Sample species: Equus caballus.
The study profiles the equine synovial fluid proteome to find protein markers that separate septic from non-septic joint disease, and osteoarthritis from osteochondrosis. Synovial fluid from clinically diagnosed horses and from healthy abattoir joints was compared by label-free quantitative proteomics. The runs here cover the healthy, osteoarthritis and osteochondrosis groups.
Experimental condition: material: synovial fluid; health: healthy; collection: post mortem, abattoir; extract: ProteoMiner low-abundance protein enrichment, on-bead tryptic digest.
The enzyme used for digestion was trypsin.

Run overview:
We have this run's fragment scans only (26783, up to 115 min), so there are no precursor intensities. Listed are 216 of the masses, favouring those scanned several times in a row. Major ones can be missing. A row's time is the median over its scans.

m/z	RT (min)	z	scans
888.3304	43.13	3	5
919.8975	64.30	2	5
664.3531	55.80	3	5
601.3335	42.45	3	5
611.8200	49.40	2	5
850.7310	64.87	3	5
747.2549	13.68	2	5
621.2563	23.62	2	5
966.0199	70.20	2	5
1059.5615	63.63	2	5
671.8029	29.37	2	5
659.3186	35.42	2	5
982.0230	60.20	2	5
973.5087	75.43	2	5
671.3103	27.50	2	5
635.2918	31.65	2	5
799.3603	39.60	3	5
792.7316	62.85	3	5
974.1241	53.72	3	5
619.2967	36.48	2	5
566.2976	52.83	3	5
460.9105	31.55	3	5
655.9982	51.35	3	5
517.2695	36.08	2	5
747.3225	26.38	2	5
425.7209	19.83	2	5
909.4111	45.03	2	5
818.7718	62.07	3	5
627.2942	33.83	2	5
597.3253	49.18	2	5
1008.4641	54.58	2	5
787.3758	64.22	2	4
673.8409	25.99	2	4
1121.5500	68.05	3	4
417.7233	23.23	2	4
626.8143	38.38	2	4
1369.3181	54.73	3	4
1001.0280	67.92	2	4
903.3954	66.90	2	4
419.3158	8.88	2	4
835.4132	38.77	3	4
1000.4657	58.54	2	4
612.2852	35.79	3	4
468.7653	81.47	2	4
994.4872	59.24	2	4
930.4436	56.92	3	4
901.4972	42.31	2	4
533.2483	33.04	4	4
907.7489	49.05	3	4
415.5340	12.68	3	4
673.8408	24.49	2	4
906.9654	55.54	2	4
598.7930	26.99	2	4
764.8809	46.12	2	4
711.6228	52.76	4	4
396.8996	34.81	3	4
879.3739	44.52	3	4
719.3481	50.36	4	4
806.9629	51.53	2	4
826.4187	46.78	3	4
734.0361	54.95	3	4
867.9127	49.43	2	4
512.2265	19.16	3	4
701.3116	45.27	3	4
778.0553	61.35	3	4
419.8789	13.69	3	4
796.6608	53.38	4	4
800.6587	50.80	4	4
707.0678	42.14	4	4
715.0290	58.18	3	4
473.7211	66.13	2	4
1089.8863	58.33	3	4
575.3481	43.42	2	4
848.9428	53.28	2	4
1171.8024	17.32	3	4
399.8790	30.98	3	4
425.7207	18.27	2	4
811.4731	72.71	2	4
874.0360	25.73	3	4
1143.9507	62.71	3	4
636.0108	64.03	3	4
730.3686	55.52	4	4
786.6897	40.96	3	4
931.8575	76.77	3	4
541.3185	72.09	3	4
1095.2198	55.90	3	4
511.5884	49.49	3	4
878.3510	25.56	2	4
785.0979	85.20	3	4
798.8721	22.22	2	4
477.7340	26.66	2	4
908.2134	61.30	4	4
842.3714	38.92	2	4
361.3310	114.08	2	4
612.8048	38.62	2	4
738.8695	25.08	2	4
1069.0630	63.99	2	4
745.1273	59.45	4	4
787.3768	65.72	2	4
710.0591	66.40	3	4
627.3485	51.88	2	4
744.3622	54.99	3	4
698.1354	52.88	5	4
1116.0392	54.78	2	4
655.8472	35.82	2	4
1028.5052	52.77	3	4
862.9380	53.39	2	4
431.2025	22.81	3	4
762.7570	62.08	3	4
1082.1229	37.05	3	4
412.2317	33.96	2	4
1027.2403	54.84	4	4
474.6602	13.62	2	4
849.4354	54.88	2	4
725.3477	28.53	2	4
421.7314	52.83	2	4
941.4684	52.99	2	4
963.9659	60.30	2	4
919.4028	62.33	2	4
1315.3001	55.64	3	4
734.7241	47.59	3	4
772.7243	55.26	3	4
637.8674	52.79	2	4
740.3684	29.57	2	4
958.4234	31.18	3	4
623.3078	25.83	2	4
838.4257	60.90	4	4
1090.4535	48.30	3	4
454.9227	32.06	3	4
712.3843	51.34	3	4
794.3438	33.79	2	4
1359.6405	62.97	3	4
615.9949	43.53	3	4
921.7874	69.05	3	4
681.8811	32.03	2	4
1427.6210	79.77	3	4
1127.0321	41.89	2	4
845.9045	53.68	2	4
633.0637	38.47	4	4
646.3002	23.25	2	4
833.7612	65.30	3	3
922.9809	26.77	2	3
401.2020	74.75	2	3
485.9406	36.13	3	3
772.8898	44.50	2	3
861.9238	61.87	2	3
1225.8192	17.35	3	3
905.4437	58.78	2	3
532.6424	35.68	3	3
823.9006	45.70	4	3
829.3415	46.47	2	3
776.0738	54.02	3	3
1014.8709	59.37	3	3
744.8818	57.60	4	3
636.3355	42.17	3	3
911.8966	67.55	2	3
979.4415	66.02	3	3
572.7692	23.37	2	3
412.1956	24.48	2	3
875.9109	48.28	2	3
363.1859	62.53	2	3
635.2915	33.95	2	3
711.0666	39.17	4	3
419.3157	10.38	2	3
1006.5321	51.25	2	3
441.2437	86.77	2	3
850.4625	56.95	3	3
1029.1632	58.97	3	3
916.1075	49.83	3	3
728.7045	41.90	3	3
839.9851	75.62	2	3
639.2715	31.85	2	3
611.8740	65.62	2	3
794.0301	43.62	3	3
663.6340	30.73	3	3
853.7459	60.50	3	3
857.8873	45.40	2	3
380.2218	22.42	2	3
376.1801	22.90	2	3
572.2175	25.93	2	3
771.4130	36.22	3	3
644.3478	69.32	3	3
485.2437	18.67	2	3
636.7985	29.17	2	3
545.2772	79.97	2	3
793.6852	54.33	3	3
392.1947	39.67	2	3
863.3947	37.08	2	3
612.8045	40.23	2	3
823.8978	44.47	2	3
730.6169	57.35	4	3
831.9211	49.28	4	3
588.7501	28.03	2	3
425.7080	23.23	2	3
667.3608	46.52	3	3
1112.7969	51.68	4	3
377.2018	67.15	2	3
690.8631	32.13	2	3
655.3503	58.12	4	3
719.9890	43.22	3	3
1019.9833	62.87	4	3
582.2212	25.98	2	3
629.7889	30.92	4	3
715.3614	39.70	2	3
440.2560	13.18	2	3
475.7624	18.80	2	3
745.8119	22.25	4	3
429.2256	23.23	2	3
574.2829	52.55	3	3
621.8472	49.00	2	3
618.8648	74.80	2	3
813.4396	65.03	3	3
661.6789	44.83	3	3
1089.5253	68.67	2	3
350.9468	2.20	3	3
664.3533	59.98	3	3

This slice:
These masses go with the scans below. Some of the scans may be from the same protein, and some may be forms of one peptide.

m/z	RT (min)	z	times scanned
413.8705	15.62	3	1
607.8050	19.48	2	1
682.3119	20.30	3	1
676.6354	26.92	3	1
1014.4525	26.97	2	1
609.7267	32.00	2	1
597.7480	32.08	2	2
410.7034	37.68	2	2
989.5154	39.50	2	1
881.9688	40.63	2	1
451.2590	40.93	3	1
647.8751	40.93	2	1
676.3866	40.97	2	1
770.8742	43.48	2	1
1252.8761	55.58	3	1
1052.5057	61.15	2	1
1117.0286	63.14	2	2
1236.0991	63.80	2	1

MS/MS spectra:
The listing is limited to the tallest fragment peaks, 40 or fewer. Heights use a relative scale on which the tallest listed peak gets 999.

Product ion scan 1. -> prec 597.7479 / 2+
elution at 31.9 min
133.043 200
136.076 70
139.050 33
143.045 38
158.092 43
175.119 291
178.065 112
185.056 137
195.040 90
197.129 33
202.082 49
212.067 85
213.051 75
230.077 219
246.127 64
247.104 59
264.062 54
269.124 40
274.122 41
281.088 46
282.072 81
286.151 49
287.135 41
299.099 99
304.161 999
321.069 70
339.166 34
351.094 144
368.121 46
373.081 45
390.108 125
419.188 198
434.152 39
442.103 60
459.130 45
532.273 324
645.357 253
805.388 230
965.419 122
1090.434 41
Ranking:
  DNC[Carbamidomethyl]C[Carbamidomethyl]ILDER: 99%
Protein: Fibrinogen gamma chain (FGG, F6W2Y1)
Ions assigned:
  133.043 immonium C(cam)
  158.092 y1-NH3
  175.119 y1
  202.082 a2
  212.067 b2-H2O
  213.051 b2-NH3
  230.077 b2
  246.127 internal C[Carbamidomethyl]I-CO
  274.122 internal C[Carbamidomethyl]I
  286.151 y2-H2O
  287.135 y2-NH3
  304.161 y2
  321.069 internal C[Carbamidomethyl]C[Carbamidomethyl]
  373.081 b3-NH3
  390.108 b3
  419.188 y3
  434.152 internal C[Carbamidomethyl]C[Carbamidomethyl]I
  532.273 y4
  645.357 y5
  805.388 y6
  965.419 y7

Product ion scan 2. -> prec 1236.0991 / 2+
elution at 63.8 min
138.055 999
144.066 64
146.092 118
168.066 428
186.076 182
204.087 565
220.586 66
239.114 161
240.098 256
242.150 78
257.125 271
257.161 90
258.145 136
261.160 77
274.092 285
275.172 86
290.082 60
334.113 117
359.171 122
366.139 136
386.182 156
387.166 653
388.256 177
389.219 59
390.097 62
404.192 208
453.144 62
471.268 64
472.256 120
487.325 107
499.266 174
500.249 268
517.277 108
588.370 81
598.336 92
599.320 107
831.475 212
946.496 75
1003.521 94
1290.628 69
Ranking:
  QQFLVYC[Carbamidomethyl]EIDATGN[Deamidated]GWTVLQK: 99%
Protein: Fibrinogen gamma chain (FGG, F6W2Y1)
Ions assigned:
  239.114 b2-H2O
  240.098 b2-NH3
  242.150 internal LQ
  257.125 b2
  257.161 y2-H2O
  258.145 y2-NH3
  261.160 internal FL
  275.172 y2
  290.082 internal C[Carbamidomethyl]E
  386.182 b3-H2O
  387.166 b3-NH3
  388.256 y3
  389.219 internal QFL
  404.192 b3
  453.144 internal YC[Carbamidomethyl]E
  487.325 y4
  499.266 b4-H2O
  500.249 b4-NH3
  517.277 b4
  588.370 y5
  598.336 b5-H2O
  599.320 b5-NH3
  831.475 y7
  946.496 y8
  1003.521 y9
  1290.628 y12

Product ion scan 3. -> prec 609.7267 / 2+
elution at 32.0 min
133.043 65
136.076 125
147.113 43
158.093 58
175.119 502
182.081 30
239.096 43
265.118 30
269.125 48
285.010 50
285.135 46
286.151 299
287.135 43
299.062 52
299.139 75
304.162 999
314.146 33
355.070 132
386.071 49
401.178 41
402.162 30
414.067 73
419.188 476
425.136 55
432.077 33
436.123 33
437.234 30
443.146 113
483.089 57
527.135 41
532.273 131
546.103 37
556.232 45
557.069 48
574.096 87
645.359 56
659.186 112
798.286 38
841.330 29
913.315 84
Against scan 1, this peptide measures about 23.96 Da heavier. Shared peaks include that scan's y1, y2, y3, y4 and y5. Moved by the same mass: that scan's b3 to 414.067.
Ranking:
  DNC[Carbamidomethyl]C[Carbamidomethyl]ILDER with an aluminium ion in place of three protons (+23.958 Da) (unlocalised): 90%
Protein: Fibrinogen gamma chain (FGG, F6W2Y1)
Ions assigned:
  133.043 immonium C(cam)
  158.093 y1-NH3
  175.119 y1
  286.151 y2-H2O
  287.135 y2-NH3
  304.162 y2
  386.071 a3
  401.178 y3-H2O
  402.162 y3-NH3
  414.067 b3
  419.188 y3
  532.273 y4
  546.103 a4
  557.069 b4-NH3
  574.096 b4
  645.359 y5

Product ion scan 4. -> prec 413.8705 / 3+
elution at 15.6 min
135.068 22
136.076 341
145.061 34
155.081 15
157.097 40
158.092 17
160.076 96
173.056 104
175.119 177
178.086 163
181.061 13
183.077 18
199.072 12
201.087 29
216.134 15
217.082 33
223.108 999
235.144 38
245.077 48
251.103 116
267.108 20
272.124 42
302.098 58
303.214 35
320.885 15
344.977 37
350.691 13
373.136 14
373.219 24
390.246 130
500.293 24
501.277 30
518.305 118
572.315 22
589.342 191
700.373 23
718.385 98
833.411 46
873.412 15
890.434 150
Ranking:
  SYVGDEAQSKR: 99%
Protein: Actin, cytoplasmic 1 (ACTB, P60708)
Ions assigned:
  136.076 immonium Y
  145.061 internal GD-CO
  157.097 internal VG
  158.092 y1-NH3
  173.056 internal GD
  175.119 y1
  183.077 internal EA-H2O
  201.087 internal EA
  216.134 internal SK
  217.082 internal DE-CO
  223.108 a2
  245.077 internal DE
  251.103 b2
  272.124 internal VGD
  302.098 internal GDE
  303.214 y2
  350.691 y6-H2O 2+
  373.136 internal GDEA
  373.219 y3-NH3
  390.246 y3
  500.293 y4-H2O
  501.277 y4-NH3
  518.305 y4
  572.315 y5-NH3
  589.342 y5
  700.373 y6-H2O
  718.385 y6
  833.411 y7
  873.412 y8-NH3
  890.434 y8

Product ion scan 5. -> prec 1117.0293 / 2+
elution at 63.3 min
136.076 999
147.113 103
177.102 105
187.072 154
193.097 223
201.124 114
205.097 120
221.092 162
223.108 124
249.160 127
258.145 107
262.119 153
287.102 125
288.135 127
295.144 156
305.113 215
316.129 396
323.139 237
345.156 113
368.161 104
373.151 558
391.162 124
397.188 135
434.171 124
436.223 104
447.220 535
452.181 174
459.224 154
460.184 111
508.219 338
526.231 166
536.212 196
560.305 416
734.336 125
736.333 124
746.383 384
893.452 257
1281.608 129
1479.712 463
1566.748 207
Ranking:
  EGFGYLSPTGTTEFWLGNEK: 99%
Protein: Fibrinogen gamma chain (FGG, F6W2Y1)
Ions assigned:
  136.076 immonium Y
  147.113 y1
  177.102 internal GF-CO
  187.072 b2
  193.097 internal GY-CO
  201.124 internal LS
  205.097 internal GF
  221.092 internal GY
  258.145 y2-H2O
  262.119 internal GFG
  316.129 b3-H2O
  368.161 internal FGY
  373.151 b4-H2O
  391.162 b4
  447.220 y4
  536.212 b5-H2O
  560.305 y5
  736.333 b7-H2O
  746.383 y6
  893.452 y7
  1281.608 y11
  1479.712 y13
  1566.748 y14

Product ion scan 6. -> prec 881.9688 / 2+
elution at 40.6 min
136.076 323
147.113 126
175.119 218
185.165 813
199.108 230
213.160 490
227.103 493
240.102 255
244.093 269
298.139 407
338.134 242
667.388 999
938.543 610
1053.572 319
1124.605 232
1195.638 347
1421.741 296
Ranking:
  LVEPEAADGTLPGQPIR: 99%
Protein: Interferon regulatory factor 3 (IRF3, F7CTT2)
Ions assigned:
  175.119 y1
  185.165 a2
  199.108 internal EP-CO
  213.160 b2
  227.103 internal EP
  244.093 internal ADG
  298.139 internal PEA
  667.388 y6
  938.543 y9
  1053.572 y10
  1124.605 y11
  1195.638 y12
  1421.741 y14

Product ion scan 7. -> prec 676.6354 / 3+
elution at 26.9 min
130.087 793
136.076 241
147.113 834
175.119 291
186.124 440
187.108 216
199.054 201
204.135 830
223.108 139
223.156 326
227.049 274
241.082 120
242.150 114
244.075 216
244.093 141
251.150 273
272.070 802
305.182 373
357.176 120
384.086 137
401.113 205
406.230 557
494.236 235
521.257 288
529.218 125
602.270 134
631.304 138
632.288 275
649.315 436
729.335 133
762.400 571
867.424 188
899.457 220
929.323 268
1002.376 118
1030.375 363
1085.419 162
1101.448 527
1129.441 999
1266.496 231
Ranking:
  C[Carbamidomethyl]Q[Ammonia-loss]EPC[Carbamidomethyl]RDTVHIQDTTGK: 75%
  other: 25%
Protein: Fibrinogen gamma chain (FGG, F6W2Y1), if the peptide is right
Ions assigned:
  130.087 y1-NH3
  147.113 y1
  186.124 y2-H2O
  187.108 y2-NH3
  204.135 y2
  223.156 internal HI-CO
  241.082 internal Q[Ammonia-loss]E
  242.150 internal IQ
  244.075 a2
  244.093 internal QD
  251.150 internal HI
  272.070 b2
  305.182 y3
  357.176 internal IQD
  384.086 b3-NH3
  401.113 b3
  406.230 y4
  494.236 internal HIQD
  521.257 y5
  529.218 internal PC[Carbamidomethyl]RD
  631.304 y6-H2O
  632.288 y6-NH3
  649.315 y6
  729.335 internal PC[Carbamidomethyl]RDTV
  762.400 y7
  899.457 y8
  929.323 b7
  1002.376 a8
  1030.375 b8
  1101.448 a9
  1129.441 b9
  1266.496 b10

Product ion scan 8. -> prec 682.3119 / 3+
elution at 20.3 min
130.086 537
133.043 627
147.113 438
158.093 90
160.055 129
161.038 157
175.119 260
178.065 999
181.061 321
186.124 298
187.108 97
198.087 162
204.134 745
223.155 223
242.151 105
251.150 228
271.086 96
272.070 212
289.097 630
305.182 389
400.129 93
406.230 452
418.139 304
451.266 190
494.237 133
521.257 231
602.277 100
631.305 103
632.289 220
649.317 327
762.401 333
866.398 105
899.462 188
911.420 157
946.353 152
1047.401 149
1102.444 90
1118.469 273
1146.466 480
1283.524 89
Ranking:
  C[Carbamidomethyl]QEPC[Carbamidomethyl]RDTVHIQDTTGK: 99%
Protein: Fibrinogen gamma chain (FGG, F6W2Y1)
Ions assigned:
  130.086 y1-NH3
  133.043 a1
  147.113 y1
  186.124 y2-H2O
  187.108 y2-NH3
  204.134 y2
  223.155 internal HI-CO
  242.151 internal IQ
  251.150 internal HI
  271.086 b2-H2O
  272.070 b2-NH3
  289.097 b2
  305.182 y3
  400.129 b3-H2O
  406.230 y4
  418.139 b3
  451.266 internal TVHI
  494.237 internal HIQD
  521.257 y5
  631.305 y6-H2O
  632.289 y6-NH3
  649.317 y6
  762.401 y7
  899.462 y8
  946.353 b7
  1047.401 b8
  1118.469 a9
  1146.466 b9
  1283.524 b10

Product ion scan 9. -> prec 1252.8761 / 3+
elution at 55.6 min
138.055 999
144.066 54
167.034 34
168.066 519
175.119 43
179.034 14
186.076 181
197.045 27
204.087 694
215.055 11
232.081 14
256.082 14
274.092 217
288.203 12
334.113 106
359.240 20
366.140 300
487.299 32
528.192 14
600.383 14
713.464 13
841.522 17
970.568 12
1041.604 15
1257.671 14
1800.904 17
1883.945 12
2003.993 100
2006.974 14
Ranking:
  AENQTSEAEQLIQAIR with an N-glycan of about 1956 Da, composition not settled: 90%
Protein: Fibrinogen gamma chain (FGG, F6W2Y1)
Ions assigned:
  138.055 oxonium HexNAc fragment
  144.066 oxonium HexNAc fragment
  168.066 oxonium HexNAc-2H2O
  175.119 y1
  186.076 oxonium HexNAc-H2O
  204.087 oxonium HexNAc
  288.203 y2
  359.240 y3
  366.140 oxonium HexHexNAc
  487.299 y4
  528.192 oxonium Hex2HexNAc
  600.383 y5
  713.464 y6
  841.522 y7
  970.568 y8
  1041.604 y9
  1257.671 y11
  1800.904 Y0
  2003.993 Y1

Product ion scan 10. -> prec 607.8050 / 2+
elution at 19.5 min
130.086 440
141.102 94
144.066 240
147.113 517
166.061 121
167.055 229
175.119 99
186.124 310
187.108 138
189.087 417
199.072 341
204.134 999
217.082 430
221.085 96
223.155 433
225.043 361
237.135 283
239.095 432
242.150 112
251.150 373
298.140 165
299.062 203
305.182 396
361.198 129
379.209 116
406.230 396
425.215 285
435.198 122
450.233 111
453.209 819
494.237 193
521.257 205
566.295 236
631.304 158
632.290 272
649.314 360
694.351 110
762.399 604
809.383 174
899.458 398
Against scan 8, the neutral mass is about 830.32 Da lighter. Recurring here: that scan's y1, y2, y3, y4, y5, y6, y7 and y8. Moved by the same mass: scan 8's b8 to 217.082 (b2 here), b10 to 453.209 (b4 here).
Ranking:
  DTVHIQDTTGK: 99%
Protein: Fibrinogen gamma chain (FGG, F6W2Y1)
Ions assigned:
  130.086 y1-NH3
  147.113 y1
  186.124 y2-H2O
  187.108 y2-NH3
  189.087 a2
  199.072 b2-H2O
  204.134 y2
  217.082 b2
  223.155 internal HI-CO
  237.135 internal VH
  242.150 internal IQ
  251.150 internal HI
  298.140 b3-H2O
  305.182 y3
  379.209 internal HIQ
  406.230 y4
  425.215 a4
  435.198 b4-H2O
  450.233 y8 2+
  453.209 b4
  494.237 internal HIQD
  521.257 y5
  566.295 b5
  631.304 y6-H2O
  632.290 y6-NH3
  649.314 y6
  694.351 b6
  762.399 y7
  809.383 b7
  899.458 y8

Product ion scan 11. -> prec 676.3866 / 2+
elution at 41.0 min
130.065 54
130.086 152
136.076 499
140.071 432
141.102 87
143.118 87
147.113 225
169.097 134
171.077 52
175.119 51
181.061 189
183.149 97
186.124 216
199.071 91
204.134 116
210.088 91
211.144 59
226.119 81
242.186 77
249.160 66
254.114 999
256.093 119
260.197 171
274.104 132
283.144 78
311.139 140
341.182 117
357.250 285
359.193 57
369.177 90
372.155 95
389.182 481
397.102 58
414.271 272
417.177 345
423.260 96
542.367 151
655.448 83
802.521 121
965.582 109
Ranking:
  ESGLYFIK[Carbamidomethyl]PLK: 75%
  other: 25%
Protein: Fibrinogen gamma chain (FGG, F6W2Y1), if the peptide is right
Ions assigned:
  130.086 y1-NH3
  136.076 immonium Y
  147.113 y1
  199.071 b2-H2O
  242.186 y2-H2O
  256.093 b3-H2O
  260.197 y2
  274.104 b3
  357.250 y3
  369.177 b4-H2O
  542.367 y4
  655.448 y5
  802.521 y6
  965.582 y7

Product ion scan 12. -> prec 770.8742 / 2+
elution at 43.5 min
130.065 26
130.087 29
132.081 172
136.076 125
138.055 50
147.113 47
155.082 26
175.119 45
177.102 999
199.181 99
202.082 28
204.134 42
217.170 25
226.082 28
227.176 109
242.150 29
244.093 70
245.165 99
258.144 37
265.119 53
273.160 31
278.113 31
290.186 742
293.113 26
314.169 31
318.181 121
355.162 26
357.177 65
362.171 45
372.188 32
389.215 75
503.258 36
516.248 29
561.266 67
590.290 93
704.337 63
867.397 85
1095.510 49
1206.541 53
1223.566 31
Ranking:
  [Carbamidomethyl]-FLQDIYNSNNQK: 70%
  other: 30%
Protein: Fibrinogen gamma chain (FGG, F6W2Y1), if the peptide is right
Ions assigned:
  130.087 y1-NH3
  136.076 immonium Y
  147.113 y1
  177.102 a1
  202.082 internal NS
  242.150 internal LQ
  244.093 internal QD
  258.144 y2-NH3
  278.113 internal YN
  290.186 a2
  318.181 b2
  357.177 internal LQD
  372.188 y3-NH3
  389.215 y3
  503.258 y4
  561.266 b4
  590.290 y5
  704.337 y6
  867.397 y7
  1095.510 y9
  1206.541 y10-NH3
  1223.566 y10

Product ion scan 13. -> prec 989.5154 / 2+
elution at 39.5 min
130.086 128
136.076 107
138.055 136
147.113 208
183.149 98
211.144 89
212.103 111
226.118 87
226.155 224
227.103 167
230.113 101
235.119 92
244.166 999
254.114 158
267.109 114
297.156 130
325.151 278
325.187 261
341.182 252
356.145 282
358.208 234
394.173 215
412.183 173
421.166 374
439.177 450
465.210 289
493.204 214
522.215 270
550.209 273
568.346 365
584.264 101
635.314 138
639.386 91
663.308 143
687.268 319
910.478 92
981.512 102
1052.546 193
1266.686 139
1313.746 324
Ranking:
  VAPEEHPVLLTEAPLNPK with an aluminium ion in place of three protons (+23.958 Da) (unlocalised): 40%
  other: 60%
Protein: Actin, cytoplasmic 1 (ACTB, P60708), if the peptide is right
Ions assigned:
  130.086 y1-NH3
  147.113 y1
  226.155 y2-H2O
  244.166 y2
  325.187 internal PLN
  341.182 y3-NH3
  358.208 y3
  421.166 b4
  522.215 a5
  550.209 b5
  568.346 y5
  639.386 y6
  687.268 b6

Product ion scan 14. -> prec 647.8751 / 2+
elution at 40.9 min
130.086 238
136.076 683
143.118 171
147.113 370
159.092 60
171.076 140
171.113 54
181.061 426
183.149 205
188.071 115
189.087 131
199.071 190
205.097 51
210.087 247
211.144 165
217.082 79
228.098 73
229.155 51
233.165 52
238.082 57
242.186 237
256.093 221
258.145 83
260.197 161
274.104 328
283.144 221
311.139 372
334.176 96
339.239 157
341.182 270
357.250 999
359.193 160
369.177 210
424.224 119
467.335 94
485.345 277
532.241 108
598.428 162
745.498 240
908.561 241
Ranking:
  ESGLYFIKPLK: 99%
Protein: Fibrinogen gamma chain (FGG, F6W2Y1)
Ions assigned:
  130.086 y1-NH3
  136.076 immonium Y
  143.118 internal GL-CO
  147.113 y1
  171.113 internal GL
  183.149 internal PL-CO
  189.087 a2
  199.071 b2-H2O
  211.144 internal PL
  217.082 b2
  242.186 y2-H2O
  256.093 b3-H2O
  258.145 internal SGL
  260.197 y2
  274.104 b3
  283.144 internal YF-CO
  311.139 internal YF
  334.176 internal GLY
  339.239 y3-H2O
  357.250 y3
  369.177 b4-H2O
  424.224 internal LYF
  467.335 y4-H2O
  485.345 y4
  532.241 b5-H2O
  598.428 y5
  745.498 y6
  908.561 y7

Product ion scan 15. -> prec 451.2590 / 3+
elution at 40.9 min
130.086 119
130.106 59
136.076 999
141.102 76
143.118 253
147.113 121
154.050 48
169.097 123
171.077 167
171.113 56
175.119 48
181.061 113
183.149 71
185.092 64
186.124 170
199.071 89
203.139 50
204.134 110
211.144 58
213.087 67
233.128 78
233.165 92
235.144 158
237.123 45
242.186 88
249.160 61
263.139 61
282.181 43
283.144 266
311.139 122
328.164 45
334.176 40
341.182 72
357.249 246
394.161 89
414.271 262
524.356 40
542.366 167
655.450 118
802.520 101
Compared with scan 14, this peptide measures about 57.02 Da heavier. Shared peaks include that scan's y1 and y3. Shifted by that mass: scan 14's y4 to 542.366, y5 to 655.450, y6 to 802.520.
Ranking:
  ESGLYFIK[Carbamidomethyl]PLK: 70%
  other: 30%
Protein: Fibrinogen gamma chain (FGG, F6W2Y1), if the peptide is right
Ions assigned:
  130.086 y1-NH3
  136.076 immonium Y
  147.113 y1
  199.071 b2-H2O
  242.186 y2-H2O
  334.176 internal GLY
  357.249 y3
  524.356 y4-H2O
  542.366 y4
  655.450 y5
  802.520 y6

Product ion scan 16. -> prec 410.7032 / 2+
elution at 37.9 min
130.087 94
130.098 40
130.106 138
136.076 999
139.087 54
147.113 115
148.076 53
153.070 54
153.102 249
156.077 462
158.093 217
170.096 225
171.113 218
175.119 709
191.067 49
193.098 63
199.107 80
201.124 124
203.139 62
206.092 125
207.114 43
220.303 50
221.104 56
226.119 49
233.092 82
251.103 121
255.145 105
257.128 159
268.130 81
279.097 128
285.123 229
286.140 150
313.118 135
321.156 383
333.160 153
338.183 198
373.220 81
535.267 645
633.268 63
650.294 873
Ranking: unassigned

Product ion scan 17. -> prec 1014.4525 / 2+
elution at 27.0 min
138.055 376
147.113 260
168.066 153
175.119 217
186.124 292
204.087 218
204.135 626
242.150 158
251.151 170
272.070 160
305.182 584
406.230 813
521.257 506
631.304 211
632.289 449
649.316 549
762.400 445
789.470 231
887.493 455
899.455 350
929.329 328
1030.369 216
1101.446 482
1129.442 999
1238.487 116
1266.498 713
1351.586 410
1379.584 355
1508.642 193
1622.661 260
Relative to scan 8, this peptide measures about 17.02 Da lighter. Shared peaks include that scan's y1, y2, y3, y4, y5, y6, y7 and y8. Moved by the same mass: scan 8's b2 to 272.070, b7 to 929.329, b8 to 1030.369, b9 to 1129.442, b10 to 1266.498.
Ranking:
  C[Carbamidomethyl]Q[Ammonia-loss]EPC[Carbamidomethyl]RDTVHIQDTTGK: 75%
  other: 25%
Protein: Fibrinogen gamma chain (FGG, F6W2Y1), if the peptide is right
Ions assigned:
  147.113 y1
  186.124 y2-H2O
  204.135 y2
  242.150 internal IQ
  251.151 internal HI
  272.070 b2
  305.182 y3
  406.230 y4
  521.257 y5
  631.304 y6-H2O
  632.289 y6-NH3
  649.316 y6
  762.400 y7
  899.455 y8
  929.329 b7
  1030.369 b8
  1101.446 a9
  1129.442 b9
  1266.498 b10
  1351.586 a11
  1379.584 b11
  1622.661 b13

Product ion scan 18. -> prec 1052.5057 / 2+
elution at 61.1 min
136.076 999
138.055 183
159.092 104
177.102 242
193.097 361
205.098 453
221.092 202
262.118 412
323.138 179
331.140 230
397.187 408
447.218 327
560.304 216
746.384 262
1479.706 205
Against scan 5, this peptide measures about 129.05 Da lighter. Shared peaks include scan 5's y4, y5, y6 and y13. Moved by the same mass: scan 5's b4 to 262.118 (b3 here).
Ranking:
  GFGYLSPTGTTEFWLGNEK: 90%
Protein: Fibrinogen gamma chain (FGG, F6W2Y1)
Ions assigned:
  136.076 immonium Y
  159.092 immonium W
  177.102 a2
  193.097 internal GY-CO
  205.098 b2
  221.092 internal GY
  262.118 b3
  447.218 y4
  560.304 y5
  746.384 y6
  1479.706 y13

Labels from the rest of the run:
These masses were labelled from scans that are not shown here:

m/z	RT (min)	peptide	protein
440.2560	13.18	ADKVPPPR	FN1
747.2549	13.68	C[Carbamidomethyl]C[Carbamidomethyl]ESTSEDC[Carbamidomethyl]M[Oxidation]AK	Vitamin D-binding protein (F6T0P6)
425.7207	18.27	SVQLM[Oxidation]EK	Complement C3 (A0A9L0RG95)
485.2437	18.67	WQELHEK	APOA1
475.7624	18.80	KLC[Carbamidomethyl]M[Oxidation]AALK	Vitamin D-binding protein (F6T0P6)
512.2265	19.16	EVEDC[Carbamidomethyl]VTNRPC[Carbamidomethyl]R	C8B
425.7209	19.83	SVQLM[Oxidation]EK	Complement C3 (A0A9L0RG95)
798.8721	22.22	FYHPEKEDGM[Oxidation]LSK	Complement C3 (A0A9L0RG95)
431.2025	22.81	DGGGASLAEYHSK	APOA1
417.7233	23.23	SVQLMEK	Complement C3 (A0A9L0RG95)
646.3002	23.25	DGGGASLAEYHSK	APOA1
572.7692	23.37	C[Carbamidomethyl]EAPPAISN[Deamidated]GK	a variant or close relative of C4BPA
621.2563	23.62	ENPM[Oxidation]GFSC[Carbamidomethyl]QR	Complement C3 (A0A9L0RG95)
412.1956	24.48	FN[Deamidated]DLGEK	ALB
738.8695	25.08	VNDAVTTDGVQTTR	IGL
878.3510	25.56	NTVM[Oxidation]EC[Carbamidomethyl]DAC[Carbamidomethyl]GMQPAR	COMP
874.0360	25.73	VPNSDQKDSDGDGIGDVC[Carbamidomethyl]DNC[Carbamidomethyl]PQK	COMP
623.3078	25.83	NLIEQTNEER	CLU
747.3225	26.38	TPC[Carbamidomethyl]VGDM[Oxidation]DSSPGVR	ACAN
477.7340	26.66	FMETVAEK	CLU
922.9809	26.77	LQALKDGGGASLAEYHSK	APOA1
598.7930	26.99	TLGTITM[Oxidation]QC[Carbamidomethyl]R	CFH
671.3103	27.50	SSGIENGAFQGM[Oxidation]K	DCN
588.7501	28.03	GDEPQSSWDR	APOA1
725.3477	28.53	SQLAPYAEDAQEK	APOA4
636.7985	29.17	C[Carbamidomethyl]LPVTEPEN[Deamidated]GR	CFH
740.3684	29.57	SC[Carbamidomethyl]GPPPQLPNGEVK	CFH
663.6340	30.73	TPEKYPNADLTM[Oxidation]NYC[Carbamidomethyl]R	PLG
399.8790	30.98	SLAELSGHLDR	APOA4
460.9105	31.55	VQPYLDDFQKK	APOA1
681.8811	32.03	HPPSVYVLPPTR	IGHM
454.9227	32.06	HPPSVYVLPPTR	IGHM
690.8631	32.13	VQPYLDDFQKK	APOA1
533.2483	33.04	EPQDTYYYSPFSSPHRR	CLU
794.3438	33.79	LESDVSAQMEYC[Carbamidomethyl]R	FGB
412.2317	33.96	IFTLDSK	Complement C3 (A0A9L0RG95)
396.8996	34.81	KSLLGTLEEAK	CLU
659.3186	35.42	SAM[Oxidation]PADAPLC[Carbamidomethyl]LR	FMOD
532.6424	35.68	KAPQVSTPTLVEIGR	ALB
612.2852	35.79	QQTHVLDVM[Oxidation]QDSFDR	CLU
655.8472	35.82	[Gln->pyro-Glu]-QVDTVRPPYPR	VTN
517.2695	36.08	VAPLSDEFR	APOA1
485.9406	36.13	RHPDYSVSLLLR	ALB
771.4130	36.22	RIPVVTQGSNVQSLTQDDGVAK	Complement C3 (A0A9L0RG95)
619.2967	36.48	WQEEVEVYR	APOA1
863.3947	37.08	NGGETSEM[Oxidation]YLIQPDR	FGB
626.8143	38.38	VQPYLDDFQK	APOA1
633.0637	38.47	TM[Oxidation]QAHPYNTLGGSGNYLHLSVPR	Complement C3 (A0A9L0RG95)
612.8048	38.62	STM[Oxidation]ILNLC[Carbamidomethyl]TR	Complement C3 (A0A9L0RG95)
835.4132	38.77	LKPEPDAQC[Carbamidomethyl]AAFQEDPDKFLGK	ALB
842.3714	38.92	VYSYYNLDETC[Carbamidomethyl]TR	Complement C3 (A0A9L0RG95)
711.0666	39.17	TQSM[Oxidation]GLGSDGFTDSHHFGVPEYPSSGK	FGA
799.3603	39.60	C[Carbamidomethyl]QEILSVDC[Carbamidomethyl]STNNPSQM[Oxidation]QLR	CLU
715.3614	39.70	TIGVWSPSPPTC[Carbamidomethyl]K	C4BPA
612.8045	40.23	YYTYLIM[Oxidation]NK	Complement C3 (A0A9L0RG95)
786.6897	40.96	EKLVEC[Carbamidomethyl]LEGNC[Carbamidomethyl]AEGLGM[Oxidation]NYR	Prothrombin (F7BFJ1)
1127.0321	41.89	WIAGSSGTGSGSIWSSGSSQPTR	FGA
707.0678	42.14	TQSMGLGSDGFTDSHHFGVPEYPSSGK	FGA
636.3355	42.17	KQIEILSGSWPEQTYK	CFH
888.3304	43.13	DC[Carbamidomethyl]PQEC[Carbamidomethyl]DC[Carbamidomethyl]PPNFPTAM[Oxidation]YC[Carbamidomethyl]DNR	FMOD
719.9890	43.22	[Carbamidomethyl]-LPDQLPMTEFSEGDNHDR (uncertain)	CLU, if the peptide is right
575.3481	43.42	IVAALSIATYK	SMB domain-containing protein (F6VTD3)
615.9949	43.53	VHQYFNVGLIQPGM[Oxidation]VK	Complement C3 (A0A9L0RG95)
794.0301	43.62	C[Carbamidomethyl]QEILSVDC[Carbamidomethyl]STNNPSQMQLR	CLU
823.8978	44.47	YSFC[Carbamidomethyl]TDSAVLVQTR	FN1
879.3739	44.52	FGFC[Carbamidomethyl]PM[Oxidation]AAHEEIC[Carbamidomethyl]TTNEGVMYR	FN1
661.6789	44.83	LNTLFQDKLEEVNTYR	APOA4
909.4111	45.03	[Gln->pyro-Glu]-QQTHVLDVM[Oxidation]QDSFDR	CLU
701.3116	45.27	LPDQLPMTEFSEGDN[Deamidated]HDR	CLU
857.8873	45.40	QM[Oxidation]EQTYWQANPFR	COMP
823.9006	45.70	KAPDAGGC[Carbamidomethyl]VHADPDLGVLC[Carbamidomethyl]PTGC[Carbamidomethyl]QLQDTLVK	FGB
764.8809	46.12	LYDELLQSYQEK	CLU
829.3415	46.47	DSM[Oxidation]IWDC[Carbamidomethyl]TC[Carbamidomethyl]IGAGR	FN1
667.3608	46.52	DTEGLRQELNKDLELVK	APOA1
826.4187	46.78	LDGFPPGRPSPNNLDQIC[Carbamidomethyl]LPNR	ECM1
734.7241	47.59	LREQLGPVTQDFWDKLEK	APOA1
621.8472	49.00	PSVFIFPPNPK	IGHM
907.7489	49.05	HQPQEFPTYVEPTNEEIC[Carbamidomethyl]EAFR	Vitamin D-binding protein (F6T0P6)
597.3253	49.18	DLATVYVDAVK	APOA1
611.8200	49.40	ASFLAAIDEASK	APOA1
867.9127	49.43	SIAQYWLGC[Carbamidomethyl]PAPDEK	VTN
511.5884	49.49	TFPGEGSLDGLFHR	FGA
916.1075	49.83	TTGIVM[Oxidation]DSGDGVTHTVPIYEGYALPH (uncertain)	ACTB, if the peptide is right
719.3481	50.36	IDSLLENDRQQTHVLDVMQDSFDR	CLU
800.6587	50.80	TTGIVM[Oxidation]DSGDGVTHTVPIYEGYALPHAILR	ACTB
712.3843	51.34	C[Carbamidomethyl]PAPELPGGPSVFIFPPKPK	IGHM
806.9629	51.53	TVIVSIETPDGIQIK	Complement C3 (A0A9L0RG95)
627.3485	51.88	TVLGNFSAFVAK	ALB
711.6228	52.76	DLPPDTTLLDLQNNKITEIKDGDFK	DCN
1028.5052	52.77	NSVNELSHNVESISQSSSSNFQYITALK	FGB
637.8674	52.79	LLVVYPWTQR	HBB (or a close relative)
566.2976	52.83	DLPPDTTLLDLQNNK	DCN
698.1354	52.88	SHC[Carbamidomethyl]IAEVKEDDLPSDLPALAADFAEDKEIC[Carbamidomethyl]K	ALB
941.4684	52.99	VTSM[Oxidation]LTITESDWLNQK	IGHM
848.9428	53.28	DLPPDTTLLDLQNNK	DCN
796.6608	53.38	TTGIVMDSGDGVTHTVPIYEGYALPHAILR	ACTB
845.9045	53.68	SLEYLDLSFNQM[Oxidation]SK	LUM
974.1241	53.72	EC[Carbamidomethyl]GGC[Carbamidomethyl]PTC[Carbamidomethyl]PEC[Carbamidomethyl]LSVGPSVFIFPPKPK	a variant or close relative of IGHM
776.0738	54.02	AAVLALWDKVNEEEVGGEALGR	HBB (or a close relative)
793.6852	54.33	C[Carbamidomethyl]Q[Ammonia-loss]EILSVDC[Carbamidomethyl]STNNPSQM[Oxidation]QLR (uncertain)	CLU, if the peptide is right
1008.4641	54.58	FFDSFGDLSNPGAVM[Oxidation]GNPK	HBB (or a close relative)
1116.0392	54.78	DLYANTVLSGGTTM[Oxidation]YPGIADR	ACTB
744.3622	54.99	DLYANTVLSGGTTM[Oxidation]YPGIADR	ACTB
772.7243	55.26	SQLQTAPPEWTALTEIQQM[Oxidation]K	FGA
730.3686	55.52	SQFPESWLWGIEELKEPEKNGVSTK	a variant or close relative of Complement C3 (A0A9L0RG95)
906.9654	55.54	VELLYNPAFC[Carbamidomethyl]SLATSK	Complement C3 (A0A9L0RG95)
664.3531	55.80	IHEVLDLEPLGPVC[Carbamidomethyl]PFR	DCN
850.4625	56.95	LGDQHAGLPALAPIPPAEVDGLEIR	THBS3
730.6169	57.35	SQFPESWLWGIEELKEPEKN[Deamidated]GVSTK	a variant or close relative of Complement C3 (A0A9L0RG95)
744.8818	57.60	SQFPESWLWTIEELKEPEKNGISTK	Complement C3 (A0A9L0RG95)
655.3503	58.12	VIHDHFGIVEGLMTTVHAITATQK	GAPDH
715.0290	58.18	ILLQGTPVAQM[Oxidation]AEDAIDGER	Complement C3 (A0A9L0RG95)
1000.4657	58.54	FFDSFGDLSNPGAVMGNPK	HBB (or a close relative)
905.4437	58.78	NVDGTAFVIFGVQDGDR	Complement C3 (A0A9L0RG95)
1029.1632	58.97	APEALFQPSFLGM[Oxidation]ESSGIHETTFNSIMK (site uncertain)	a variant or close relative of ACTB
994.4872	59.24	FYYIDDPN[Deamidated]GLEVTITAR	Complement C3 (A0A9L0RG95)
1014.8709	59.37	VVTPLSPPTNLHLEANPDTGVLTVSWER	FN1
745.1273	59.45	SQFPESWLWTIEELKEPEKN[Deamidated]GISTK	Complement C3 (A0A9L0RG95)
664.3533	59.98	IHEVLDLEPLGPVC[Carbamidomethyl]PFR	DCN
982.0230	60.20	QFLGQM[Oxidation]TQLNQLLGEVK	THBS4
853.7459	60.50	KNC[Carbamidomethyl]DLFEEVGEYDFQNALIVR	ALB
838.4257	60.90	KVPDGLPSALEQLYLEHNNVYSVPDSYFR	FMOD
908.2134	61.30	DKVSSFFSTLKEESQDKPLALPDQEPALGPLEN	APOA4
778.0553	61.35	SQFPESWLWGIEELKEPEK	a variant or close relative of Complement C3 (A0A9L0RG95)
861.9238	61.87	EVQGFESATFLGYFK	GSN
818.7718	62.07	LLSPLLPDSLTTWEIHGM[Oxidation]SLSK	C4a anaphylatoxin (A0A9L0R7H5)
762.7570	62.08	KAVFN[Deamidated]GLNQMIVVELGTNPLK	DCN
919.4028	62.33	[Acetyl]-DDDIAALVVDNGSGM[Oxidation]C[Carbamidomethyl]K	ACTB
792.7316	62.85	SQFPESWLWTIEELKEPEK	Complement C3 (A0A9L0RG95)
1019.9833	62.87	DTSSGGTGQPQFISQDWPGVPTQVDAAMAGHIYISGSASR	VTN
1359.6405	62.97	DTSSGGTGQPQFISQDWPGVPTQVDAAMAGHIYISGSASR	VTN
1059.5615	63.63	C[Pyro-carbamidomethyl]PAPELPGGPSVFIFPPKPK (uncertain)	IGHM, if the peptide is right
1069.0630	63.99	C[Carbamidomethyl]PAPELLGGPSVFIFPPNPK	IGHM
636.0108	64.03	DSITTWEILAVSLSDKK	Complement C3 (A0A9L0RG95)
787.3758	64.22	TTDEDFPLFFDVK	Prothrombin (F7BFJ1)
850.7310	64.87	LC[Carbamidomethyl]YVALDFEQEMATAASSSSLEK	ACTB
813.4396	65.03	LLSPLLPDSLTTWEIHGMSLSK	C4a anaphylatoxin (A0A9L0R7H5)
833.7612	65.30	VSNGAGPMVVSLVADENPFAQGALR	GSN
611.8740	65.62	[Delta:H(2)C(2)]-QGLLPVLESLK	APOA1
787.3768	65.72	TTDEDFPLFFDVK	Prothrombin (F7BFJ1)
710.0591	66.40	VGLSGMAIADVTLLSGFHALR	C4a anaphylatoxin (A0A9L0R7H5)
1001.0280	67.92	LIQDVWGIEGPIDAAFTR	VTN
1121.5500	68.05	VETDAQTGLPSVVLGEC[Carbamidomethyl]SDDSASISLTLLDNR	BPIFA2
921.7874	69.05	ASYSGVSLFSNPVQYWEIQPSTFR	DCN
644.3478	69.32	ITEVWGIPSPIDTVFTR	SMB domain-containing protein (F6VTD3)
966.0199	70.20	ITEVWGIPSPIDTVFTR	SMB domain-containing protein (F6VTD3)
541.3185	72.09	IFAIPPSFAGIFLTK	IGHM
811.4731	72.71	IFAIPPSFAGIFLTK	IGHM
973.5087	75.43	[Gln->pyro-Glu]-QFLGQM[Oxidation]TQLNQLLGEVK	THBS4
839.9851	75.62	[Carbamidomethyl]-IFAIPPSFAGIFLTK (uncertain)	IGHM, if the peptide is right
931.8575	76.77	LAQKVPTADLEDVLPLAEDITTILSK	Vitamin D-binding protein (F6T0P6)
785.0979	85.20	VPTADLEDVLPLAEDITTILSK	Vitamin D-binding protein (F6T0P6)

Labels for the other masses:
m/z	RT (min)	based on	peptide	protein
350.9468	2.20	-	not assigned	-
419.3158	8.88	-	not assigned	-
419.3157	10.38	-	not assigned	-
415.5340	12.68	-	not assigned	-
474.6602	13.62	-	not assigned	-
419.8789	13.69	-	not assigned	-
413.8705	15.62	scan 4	SYVGDEAQSKR	ACTB
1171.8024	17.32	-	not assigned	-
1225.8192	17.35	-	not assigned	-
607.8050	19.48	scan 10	DTVHIQDTTGK	FGG
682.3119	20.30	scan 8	C[Carbamidomethyl]QEPC[Carbamidomethyl]RDTVHIQDTTGK	FGG
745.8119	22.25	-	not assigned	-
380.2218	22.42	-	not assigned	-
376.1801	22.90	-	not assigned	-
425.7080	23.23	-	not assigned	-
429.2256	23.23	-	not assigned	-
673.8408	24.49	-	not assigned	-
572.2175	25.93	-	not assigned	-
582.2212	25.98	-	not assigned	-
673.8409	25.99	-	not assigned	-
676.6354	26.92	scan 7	C[Carbamidomethyl]Q[Ammonia-loss]EPC[Carbamidomethyl]RDTVHIQDTTGK (uncertain)	FGG, if the peptide is right
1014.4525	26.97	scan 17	C[Carbamidomethyl]Q[Ammonia-loss]EPC[Carbamidomethyl]RDTVHIQDTTGK (uncertain)	FGG, if the peptide is right
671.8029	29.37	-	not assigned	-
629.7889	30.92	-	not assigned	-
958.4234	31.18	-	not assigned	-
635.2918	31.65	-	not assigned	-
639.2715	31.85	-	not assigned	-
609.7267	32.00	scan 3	DNC[Carbamidomethyl]C[Carbamidomethyl]ILDER with an aluminium ion in place of three protons (+23.958 Da) (unlocalised)	FGG
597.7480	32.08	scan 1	DNC[Carbamidomethyl]C[Carbamidomethyl]ILDER	FGG
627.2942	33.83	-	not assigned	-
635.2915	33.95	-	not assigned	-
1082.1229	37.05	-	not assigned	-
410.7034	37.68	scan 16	not assigned	-
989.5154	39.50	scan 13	VAPEEHPVLLTEAPLNPK plus an aluminium ion in place of three protons (+23.958 Da), site not determined (only a guess)	ACTB, if the peptide is right
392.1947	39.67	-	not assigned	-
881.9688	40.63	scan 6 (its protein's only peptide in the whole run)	LVEPEAADGTLPGQPIR	IRF3 (rests on one peptide)
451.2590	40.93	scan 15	ESGLYFIK[Carbamidomethyl]PLK (uncertain)	FGG, if the peptide is right
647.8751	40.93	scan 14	ESGLYFIKPLK	FGG
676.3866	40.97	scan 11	ESGLYFIK[Carbamidomethyl]PLK (uncertain)	FGG, if the peptide is right
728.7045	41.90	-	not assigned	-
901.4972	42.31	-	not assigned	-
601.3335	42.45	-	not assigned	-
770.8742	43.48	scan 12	[Carbamidomethyl]-FLQDIYNSNNQK (uncertain)	FGG, if the peptide is right
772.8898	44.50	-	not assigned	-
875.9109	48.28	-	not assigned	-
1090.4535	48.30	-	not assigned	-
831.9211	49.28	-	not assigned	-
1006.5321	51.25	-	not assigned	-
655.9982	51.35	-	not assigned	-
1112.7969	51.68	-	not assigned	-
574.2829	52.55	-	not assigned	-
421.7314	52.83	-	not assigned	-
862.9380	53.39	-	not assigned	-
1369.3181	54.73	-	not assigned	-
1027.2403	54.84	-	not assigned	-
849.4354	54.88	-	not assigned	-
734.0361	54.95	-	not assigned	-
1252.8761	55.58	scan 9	AENQTSEAEQLIQAIR with an N-glycan of about 1956 Da, composition not settled	FGG
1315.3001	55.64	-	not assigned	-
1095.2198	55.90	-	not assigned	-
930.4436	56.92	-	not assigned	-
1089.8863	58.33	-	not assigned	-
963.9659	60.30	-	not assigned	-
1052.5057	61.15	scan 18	GFGYLSPTGTTEFWLGNEK	FGG
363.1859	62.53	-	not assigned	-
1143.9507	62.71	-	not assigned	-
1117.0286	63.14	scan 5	EGFGYLSPTGTTEFWLGNEK	FGG
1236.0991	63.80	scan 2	QQFLVYC[Carbamidomethyl]EIDATGN[Deamidated]GWTVLQK	FGG
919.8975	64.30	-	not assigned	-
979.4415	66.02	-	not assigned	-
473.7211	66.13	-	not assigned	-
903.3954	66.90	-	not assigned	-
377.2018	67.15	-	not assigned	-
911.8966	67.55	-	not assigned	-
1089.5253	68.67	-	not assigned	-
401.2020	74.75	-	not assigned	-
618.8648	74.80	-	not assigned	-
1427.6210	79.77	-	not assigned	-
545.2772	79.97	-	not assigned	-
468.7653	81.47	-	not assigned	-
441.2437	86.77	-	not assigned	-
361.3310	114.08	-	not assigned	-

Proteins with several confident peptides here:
- Scans 1, 2, 3, 5, 8, 9, 10, 14 and 18: 8 peptides of Fibrinogen gamma chain (FGG, F6W2Y1). These scans cover residues 32-40, 76-91, 161-177, 196-206, 209-229 and 246-265 of its 444 residues. Scans 7, 11, 12, 15 and 17 may belong here too.